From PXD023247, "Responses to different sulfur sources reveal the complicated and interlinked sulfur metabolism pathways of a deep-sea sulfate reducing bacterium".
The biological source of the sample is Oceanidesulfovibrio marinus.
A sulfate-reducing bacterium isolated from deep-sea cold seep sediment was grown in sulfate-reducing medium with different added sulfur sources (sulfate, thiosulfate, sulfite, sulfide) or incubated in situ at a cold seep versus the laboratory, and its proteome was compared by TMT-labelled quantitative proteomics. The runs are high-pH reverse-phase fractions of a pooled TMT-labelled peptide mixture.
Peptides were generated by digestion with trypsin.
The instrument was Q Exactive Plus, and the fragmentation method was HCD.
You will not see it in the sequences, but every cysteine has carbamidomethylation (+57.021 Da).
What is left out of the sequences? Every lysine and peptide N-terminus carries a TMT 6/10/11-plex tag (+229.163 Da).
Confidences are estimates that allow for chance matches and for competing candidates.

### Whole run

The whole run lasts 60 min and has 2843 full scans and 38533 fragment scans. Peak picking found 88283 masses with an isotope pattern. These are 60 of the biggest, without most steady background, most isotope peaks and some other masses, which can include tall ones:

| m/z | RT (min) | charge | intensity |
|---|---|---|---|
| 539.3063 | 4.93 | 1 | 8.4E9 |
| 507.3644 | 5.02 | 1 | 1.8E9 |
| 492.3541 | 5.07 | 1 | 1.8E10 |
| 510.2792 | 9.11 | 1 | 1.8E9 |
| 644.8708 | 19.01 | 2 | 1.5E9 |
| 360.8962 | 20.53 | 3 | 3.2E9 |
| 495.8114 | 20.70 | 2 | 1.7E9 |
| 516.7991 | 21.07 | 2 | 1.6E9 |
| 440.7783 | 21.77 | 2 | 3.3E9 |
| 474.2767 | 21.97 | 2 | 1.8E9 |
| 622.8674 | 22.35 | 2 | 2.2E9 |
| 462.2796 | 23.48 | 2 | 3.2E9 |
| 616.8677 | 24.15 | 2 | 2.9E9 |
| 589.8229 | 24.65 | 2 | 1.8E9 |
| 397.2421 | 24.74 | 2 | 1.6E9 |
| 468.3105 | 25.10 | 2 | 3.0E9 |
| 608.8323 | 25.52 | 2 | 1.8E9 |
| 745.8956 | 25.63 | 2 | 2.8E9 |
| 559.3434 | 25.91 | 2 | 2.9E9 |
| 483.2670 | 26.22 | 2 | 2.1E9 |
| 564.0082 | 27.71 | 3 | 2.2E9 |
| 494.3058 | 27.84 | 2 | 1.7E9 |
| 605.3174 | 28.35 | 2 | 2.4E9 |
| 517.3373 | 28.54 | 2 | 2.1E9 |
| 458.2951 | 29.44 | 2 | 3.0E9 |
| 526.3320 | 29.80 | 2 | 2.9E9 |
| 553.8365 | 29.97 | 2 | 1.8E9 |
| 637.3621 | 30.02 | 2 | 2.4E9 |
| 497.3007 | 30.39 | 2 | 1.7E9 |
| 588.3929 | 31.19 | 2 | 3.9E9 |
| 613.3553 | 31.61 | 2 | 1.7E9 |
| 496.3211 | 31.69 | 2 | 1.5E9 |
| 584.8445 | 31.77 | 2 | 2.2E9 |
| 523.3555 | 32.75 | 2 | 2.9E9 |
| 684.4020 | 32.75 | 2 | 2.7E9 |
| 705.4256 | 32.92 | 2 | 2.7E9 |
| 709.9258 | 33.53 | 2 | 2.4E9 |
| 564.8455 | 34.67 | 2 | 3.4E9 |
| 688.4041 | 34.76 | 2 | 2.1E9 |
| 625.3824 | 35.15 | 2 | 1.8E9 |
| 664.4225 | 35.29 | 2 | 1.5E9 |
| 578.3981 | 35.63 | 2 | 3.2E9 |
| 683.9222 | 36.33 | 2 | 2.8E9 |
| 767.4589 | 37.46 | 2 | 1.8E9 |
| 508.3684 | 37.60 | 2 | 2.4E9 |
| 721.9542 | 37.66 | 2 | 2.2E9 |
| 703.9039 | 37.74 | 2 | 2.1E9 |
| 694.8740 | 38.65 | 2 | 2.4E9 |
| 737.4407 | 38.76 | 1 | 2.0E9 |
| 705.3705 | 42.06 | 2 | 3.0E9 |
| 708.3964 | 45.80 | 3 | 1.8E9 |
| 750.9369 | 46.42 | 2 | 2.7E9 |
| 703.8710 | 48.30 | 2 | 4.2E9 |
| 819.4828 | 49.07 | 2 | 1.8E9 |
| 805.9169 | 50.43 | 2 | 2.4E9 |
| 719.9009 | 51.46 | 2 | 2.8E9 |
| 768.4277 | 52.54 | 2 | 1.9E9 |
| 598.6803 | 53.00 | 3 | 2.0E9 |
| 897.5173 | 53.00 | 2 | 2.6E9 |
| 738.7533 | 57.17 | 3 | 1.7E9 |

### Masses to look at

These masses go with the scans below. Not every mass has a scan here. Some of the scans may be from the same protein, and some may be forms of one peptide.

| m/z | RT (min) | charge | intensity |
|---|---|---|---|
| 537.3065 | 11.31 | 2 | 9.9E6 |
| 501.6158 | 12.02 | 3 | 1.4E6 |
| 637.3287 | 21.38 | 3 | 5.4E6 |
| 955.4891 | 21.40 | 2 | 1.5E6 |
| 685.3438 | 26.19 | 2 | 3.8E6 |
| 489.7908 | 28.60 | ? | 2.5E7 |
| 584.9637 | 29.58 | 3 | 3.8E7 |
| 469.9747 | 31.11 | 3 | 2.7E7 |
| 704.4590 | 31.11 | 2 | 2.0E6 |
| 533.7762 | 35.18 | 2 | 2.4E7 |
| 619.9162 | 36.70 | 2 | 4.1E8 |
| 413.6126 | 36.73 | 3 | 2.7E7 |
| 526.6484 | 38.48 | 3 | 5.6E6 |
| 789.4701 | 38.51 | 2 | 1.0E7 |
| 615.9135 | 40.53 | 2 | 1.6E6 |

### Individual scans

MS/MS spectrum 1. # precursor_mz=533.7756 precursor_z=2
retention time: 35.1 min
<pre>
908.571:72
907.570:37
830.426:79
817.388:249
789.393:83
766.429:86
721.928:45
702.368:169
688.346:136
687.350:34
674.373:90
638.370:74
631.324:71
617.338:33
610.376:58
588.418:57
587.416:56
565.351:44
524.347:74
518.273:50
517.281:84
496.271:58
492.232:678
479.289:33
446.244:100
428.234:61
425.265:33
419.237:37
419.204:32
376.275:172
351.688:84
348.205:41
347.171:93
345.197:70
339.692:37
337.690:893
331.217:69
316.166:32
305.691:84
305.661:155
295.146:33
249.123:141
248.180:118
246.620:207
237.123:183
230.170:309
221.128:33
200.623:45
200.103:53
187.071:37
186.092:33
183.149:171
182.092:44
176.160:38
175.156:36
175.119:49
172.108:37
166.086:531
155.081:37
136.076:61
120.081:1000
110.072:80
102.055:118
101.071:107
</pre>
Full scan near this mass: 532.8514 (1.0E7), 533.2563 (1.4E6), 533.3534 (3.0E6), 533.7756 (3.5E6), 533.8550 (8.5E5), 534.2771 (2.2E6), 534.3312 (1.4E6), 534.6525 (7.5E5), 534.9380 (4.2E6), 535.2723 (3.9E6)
Candidate peptides:
  DM[+15.9949]PIQAF: confident, 99%
Peak labels: 101.07 immonium Q; 120.08 immonium F; 166.09 y1; 230.17 intact tag; 237.12 y2; 345.20 b1; 347.17 y3-H2O; 428.23 b2-CH4SO; 492.23 b2; 638.37 b4-CH4SO; 674.37 a4; 702.37 b4; 766.43 b5-CH4SO; 830.43 b5

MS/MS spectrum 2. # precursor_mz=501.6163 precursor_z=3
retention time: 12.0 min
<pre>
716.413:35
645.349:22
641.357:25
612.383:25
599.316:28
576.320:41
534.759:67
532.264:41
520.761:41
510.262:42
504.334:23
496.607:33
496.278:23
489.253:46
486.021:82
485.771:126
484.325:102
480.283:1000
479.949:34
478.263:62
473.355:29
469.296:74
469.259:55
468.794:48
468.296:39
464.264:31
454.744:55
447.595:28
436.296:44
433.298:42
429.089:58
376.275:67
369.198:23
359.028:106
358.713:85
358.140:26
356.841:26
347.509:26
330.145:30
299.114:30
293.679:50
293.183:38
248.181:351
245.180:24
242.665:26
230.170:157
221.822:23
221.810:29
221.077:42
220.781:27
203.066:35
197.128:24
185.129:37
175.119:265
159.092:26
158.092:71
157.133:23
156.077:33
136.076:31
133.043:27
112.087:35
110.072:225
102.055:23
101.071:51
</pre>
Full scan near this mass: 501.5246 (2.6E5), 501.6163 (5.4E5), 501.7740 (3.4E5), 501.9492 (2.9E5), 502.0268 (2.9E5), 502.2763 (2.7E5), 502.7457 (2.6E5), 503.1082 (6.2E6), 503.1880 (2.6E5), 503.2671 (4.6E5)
Candidate peptides:
  RAEASM[+15.9949]QPVLR: probable, 90%
Peak labels: 101.07 immonium Q; 102.06 immonium E; 112.09 immonium R-NH3; 158.09 y1-NH3; 175.12 y1; 230.17 intact tag; 242.67 y4^2; 293.68 b3^2; 480.28 precursor-CH4SO^3; 484.33 y4; 510.26 b7^2; 599.32 b9-H2O^2; 612.38 y5

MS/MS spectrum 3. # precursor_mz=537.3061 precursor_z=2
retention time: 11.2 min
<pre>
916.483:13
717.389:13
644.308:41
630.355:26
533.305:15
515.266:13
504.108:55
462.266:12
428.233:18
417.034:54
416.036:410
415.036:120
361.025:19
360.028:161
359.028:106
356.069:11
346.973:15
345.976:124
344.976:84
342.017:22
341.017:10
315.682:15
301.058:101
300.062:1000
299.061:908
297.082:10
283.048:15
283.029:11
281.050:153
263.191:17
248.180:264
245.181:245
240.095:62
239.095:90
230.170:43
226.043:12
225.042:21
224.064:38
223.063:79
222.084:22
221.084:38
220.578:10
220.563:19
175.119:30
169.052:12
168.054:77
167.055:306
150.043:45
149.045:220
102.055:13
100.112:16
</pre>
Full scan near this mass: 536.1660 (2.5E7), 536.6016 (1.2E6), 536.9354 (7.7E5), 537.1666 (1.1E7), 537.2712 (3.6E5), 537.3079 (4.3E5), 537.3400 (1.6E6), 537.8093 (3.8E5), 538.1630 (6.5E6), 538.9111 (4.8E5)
Candidate peptides: no confident match

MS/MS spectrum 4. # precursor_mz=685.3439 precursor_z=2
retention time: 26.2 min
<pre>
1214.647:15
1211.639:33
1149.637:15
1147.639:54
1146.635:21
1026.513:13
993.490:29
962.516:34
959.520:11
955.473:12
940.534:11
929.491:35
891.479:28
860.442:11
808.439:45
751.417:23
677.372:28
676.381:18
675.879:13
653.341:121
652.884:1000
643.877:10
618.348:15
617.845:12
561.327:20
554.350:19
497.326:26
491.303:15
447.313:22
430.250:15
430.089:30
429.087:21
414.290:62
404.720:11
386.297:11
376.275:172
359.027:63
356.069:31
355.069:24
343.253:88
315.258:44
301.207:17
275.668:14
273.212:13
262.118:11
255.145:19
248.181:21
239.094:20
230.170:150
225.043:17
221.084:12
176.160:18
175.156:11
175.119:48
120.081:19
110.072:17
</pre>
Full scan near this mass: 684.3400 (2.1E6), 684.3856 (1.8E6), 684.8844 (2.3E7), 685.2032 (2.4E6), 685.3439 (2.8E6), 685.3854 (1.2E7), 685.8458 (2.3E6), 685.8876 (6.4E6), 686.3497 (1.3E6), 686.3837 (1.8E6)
Candidate peptides: no confident match

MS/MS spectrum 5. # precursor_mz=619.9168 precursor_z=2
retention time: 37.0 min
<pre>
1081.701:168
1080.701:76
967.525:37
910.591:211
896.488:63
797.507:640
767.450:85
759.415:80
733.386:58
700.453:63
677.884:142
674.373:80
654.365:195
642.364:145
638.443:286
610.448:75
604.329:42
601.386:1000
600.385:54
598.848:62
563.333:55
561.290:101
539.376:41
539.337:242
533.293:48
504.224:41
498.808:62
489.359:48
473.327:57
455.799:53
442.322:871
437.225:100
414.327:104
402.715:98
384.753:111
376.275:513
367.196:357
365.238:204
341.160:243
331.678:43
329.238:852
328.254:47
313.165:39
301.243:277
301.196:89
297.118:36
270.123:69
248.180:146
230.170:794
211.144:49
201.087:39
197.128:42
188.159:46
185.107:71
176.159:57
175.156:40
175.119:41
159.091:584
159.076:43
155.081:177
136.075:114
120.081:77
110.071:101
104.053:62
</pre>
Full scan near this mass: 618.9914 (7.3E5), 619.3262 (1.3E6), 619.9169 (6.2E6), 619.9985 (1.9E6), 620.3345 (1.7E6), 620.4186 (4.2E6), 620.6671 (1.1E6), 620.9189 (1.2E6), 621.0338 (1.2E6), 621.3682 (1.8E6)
Candidate peptides:
  VLPVPQK: confident, 99%
Peak labels: 197.13 PV internal; 211.14 LP internal; 230.17 intact tag; 301.24 a1; 329.24 b1; 376.28 y1; 414.33 a2; 442.32 b2; 455.80 y6^2; 539.38 b3; 601.39 y3; 610.45 a4; 638.44 b4; 700.45 y4; 797.51 y5; 910.59 y6

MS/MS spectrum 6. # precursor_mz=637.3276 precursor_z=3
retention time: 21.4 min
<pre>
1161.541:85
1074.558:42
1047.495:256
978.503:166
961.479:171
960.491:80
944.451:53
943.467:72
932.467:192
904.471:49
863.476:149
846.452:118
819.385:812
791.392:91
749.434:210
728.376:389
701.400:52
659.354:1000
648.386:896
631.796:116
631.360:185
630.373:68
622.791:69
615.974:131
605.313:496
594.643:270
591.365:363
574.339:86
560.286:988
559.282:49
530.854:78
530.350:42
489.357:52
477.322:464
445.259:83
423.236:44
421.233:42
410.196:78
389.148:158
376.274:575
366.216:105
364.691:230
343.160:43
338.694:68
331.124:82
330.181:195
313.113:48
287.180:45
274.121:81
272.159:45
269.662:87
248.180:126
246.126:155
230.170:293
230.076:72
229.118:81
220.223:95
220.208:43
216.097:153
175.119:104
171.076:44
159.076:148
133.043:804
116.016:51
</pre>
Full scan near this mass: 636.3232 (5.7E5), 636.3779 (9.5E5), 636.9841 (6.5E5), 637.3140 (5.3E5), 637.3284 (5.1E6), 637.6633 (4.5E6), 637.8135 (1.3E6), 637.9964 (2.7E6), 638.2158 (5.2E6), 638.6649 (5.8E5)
Candidate peptides:
  SGADVCIDNTGNTK: confident, 99%
Peak labels: 133.04 immonium C(cam); 159.08 TG internal; 216.10 NT internal; 229.12 ID internal; 230.08 DN internal; 230.17 intact tag; 246.13 CI-CO internal; 274.12 CI internal; 287.18 y3-H2O^2; 313.11 DNT-H2O internal; 331.12 DNT internal; 343.16 IDN internal; 366.22 y5-H2O^2; 376.27 y1; 389.15 CID internal; 423.24 y6-H2O^2; 445.26 b3; 477.32 y2; 560.29 b4; 574.34 y3-NH3; 591.37 y3; 630.37 y4-H2O; 631.36 y4-NH3; 648.39 y4; 659.35 b5; 749.43 y5; 791.39 a6; 819.39 b6; 846.45 y6-NH3; 863.48 y6; 904.47 a7; 932.47 b7; 960.49 y7-H2O; 961.48 y7-NH3; 978.50 y7; 1047.50 b8; 1074.56 y8-NH3; 1161.54 b9

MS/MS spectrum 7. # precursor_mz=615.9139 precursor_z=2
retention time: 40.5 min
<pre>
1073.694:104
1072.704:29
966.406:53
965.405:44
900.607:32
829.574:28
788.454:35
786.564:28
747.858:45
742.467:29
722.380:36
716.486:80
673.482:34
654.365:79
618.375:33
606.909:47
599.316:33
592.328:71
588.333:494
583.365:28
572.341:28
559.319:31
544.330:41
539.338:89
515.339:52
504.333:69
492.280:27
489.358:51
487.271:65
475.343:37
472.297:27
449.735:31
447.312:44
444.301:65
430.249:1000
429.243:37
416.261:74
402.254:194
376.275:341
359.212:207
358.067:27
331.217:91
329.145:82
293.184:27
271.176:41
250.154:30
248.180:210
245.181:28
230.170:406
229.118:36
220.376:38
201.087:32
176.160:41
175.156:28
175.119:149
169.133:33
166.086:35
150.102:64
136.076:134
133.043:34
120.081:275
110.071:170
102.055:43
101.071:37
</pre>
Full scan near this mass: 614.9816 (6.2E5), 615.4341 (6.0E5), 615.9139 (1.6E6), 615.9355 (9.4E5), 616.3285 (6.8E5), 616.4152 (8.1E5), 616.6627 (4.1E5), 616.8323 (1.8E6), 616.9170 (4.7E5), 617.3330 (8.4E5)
Candidate peptides:
  TIAVIGAK: likely, 75%
Peak labels: 230.17 intact tag; 331.22 b1; 376.28 y1; 444.30 b2; 447.31 y2; 504.33 y3; 515.34 b3; 606.91 precursor-H2O^2; 716.49 y5; 900.61 y7

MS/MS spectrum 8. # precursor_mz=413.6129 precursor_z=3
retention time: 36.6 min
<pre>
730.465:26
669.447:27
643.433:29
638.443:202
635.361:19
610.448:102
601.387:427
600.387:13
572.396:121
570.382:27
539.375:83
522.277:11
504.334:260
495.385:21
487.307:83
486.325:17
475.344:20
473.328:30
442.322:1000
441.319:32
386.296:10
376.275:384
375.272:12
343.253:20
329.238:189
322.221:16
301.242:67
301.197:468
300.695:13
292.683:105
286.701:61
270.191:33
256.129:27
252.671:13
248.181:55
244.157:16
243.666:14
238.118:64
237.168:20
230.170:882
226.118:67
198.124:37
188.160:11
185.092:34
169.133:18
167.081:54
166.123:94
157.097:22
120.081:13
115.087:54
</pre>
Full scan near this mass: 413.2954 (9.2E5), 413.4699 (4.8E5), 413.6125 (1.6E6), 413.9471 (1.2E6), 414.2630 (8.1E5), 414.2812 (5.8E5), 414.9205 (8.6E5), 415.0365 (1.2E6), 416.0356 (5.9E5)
Same neutral mass as scan 5, at another charge and at about the same time. Shared peaks include that scan's b1, b2, b3, b4, y1 and y3.
Candidate peptides:
  VLPVPQK: confident, 99%
Peak labels: 198.12 PQ-CO internal; 226.12 PQ internal; 230.17 intact tag; 244.16 y2-NH3^2; 252.67 y2^2; 292.68 y3-NH3^2; 301.20 y3^2; 301.24 a1; 329.24 b1; 376.28 y1; 442.32 b2; 486.33 y2-H2O; 487.31 y2-NH3; 504.33 y2; 539.38 b3; 601.39 y3; 610.45 a4; 638.44 b4

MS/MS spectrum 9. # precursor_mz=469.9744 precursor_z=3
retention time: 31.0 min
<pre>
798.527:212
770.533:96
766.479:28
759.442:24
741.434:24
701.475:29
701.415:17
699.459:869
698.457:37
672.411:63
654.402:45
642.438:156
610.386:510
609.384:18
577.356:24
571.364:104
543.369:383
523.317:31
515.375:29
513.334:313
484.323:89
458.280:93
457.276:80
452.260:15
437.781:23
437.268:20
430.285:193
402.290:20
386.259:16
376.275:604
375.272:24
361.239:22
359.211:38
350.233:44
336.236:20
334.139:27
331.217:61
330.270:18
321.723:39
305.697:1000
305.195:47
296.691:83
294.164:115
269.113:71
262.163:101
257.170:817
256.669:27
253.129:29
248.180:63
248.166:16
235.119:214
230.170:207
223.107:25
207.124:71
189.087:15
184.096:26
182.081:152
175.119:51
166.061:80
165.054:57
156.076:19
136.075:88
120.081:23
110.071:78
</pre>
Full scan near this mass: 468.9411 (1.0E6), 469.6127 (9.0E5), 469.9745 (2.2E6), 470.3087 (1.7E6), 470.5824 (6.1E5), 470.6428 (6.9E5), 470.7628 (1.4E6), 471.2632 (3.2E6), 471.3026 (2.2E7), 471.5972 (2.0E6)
Candidate peptides:
  TVLVGVPHK: confident, 99%
Peak labels: 110.07 immonium H; 207.12 PH-CO internal; 230.17 intact tag; 235.12 PH internal; 257.17 y2^2; 305.70 y3^2; 331.22 b1; 376.28 y1; 402.29 a2; 430.29 b2; 513.33 y2; 515.38 a3; 543.37 b3; 610.39 y3; 642.44 b4; 699.46 b5; 766.48 y5; 770.53 a6; 798.53 b6

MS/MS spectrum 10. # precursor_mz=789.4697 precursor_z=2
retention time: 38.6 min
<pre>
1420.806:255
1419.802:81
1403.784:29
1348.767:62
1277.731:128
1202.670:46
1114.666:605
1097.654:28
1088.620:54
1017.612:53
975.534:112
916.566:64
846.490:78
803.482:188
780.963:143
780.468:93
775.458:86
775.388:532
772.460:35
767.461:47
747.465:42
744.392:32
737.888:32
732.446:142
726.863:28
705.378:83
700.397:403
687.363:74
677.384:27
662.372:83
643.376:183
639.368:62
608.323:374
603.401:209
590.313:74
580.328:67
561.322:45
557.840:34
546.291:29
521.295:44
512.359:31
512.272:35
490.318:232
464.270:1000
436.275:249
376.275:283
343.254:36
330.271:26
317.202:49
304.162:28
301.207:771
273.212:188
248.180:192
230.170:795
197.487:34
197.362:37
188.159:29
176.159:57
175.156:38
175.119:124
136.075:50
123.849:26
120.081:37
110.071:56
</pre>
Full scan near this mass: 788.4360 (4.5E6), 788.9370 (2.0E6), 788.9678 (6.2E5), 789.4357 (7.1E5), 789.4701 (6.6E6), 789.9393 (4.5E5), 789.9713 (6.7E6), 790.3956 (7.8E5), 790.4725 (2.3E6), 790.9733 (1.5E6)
Candidate peptides:
  AYPTLAEINK: confident, 99%
Peak labels: 136.08 immonium Y; 230.17 intact tag; 273.21 a1; 301.21 b1; 376.28 y1; 436.28 a2; 464.27 b2; 490.32 y2; 512.27 PTLAE internal; 557.84 y8^2; 561.32 b3; 603.40 y3; 639.37 y9^2; 662.37 b4; 732.45 y4; 747.47 a5; 775.46 b5; 780.47 precursor-H2O^2; 780.96 precursor-NH3^2; 803.48 y5; 846.49 b6; 916.57 y6; 975.53 b7; 1017.61 y7; 1088.62 b8; 1114.67 y8; 1202.67 b9; 1277.73 y9

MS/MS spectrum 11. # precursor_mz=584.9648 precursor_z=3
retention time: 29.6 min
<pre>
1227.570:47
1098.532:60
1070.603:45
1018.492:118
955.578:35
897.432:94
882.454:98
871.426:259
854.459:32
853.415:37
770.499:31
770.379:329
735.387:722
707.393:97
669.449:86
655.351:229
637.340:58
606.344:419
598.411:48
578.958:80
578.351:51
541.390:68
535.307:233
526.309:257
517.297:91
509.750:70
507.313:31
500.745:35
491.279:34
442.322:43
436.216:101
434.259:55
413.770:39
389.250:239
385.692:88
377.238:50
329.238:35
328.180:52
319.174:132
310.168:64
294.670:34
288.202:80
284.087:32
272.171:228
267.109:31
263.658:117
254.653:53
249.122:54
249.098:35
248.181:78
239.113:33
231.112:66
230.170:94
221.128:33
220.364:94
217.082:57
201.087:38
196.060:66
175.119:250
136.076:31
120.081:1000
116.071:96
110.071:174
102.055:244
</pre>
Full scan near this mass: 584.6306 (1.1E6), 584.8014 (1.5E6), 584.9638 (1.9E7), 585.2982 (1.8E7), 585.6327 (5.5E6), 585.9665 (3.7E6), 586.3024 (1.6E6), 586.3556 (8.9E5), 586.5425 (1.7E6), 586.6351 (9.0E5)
Candidate peptides:
  FGTAEFTDEHTIR: confident, 99%
Peak labels: 102.06 immonium E; 110.07 immonium H; 120.08 immonium F; 175.12 y1; 201.09 AE internal; 217.08 TD internal; 221.13 FT-CO internal; 230.17 intact tag; 231.11 FT-H2O internal; 239.11 HT internal; 249.10 EH-H2O internal; 249.12 FT internal; 254.65 y4-H2O^2; 263.66 y4^2; 267.11 EH internal; 288.20 y2; 319.17 y5-H2O^2; 328.18 y5^2; 377.24 b1; 385.69 y6^2; 389.25 y3; 434.26 b2; 436.22 y7^2; 500.75 y8-H2O^2; 507.31 a3; 509.75 y8^2; 517.30 b3-H2O; 526.31 y4; 535.31 b3; 578.35 a4; 578.96 precursor-H2O^3; 606.34 b4; 637.34 y5-H2O; 655.35 y5; 707.39 a5; 735.39 b5; 770.38 y6; 853.42 y7-H2O; 854.46 a6; 871.43 y7; 882.45 b6; 1018.49 y8; 1098.53 b8; 1227.57 b9

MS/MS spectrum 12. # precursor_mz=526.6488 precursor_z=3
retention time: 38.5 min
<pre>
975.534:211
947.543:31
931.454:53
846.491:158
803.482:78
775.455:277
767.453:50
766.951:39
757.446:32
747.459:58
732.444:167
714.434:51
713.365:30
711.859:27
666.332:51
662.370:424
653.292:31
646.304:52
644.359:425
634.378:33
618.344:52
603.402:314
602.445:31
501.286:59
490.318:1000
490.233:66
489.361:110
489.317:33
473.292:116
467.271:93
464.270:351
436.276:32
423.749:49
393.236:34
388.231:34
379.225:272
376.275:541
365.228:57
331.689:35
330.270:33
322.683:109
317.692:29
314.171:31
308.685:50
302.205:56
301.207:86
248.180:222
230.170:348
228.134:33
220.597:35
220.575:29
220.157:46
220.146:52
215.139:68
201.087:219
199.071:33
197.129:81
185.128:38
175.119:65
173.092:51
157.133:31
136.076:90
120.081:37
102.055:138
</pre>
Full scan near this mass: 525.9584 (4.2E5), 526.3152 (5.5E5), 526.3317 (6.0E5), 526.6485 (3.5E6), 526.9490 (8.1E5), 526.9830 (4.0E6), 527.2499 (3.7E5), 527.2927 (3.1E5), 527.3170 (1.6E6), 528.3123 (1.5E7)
The same neutral mass as scan 10, in a different charge state and at about the same time. Shared peaks include scan 10's b5, b6, b7, y1, y2, y3, y4 and y5.
Candidate peptides:
  AYPTLAEINK: confident, 99%
Peak labels: 102.06 immonium E; 136.08 immonium Y; 157.13 LA-CO internal; 173.09 AE-CO internal; 185.13 LA internal; 197.13 TL-H2O internal; 201.09 AE internal; 215.14 TL internal; 228.13 IN internal; 230.17 intact tag; 301.21 b1; 302.21 y3^2; 314.17 LAE internal; 376.28 y1; 393.24 y5-H2O^2; 436.28 a2; 464.27 b2; 473.29 y2-NH3; 490.32 y2; 603.40 y3; 634.38 a4; 644.36 b4-H2O; 662.37 b4; 714.43 y4-H2O; 732.44 y4; 747.46 a5; 757.45 b5-H2O; 775.46 b5; 803.48 y5; 846.49 b6; 947.54 a7; 975.53 b7

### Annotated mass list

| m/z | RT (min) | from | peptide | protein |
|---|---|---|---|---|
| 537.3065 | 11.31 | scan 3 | unknown | - |
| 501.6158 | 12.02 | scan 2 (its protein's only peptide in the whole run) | RAEASM[+15.9949]QPVLR | DUF2959 domain-containing protein (A0ABX6NH57) (rests on one peptide) |
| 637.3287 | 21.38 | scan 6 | SGADVCIDNTGNTK | Dehydrogenase (A0ABX6NMC1) |
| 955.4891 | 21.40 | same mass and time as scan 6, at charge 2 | SGADVCIDNTGNTK | Dehydrogenase (A0ABX6NMC1) |
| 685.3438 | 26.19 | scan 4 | unknown | - |
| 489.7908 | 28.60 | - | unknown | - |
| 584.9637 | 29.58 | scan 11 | FGTAEFTDEHTIR | FAD-dependent oxidoreductase (A0ABX6NGM8) |
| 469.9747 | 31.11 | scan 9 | TVLVGVPHK | Dehydrogenase (A0ABX6NMC1) |
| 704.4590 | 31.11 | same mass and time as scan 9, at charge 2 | TVLVGVPHK | Dehydrogenase (A0ABX6NMC1) |
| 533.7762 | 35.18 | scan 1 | DM[+15.9949]PIQAF | CSN2 of Bos taurus, a contaminant |
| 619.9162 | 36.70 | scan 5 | VLPVPQK | CSN2 of Bos taurus, a contaminant |
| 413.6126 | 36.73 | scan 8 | VLPVPQK | CSN2 of Bos taurus, a contaminant |
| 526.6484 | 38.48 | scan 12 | AYPTLAEINK | FAD-dependent oxidoreductase (A0ABX6NGM8) |
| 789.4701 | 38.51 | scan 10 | AYPTLAEINK | FAD-dependent oxidoreductase (A0ABX6NGM8) |
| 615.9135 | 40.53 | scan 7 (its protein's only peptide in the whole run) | TIAVIGAK (uncertain) | CoA-binding protein (A0ABX6NB63), if the peptide is right (rests on one peptide) |

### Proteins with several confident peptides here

- Scans 1, 5 and 8: 2 peptides of Beta-casein (CSN2, P02666, Bos taurus), a common contaminant. These scans cover residues 185-191 and 199-205 of its 224 residues.
- Scans 6 and 9: 2 peptides of Dehydrogenase (E8L03_01225, A0ABX6NMC1). These scans cover residues 235-248 and 263-271 of its 354 residues.
- Scans 10, 11 and 12: 2 peptides of FAD-dependent oxidoreductase (E8L03_11030, A0ABX6NGM8). These scans cover residues 115-127 and 440-449 of its 489 residues.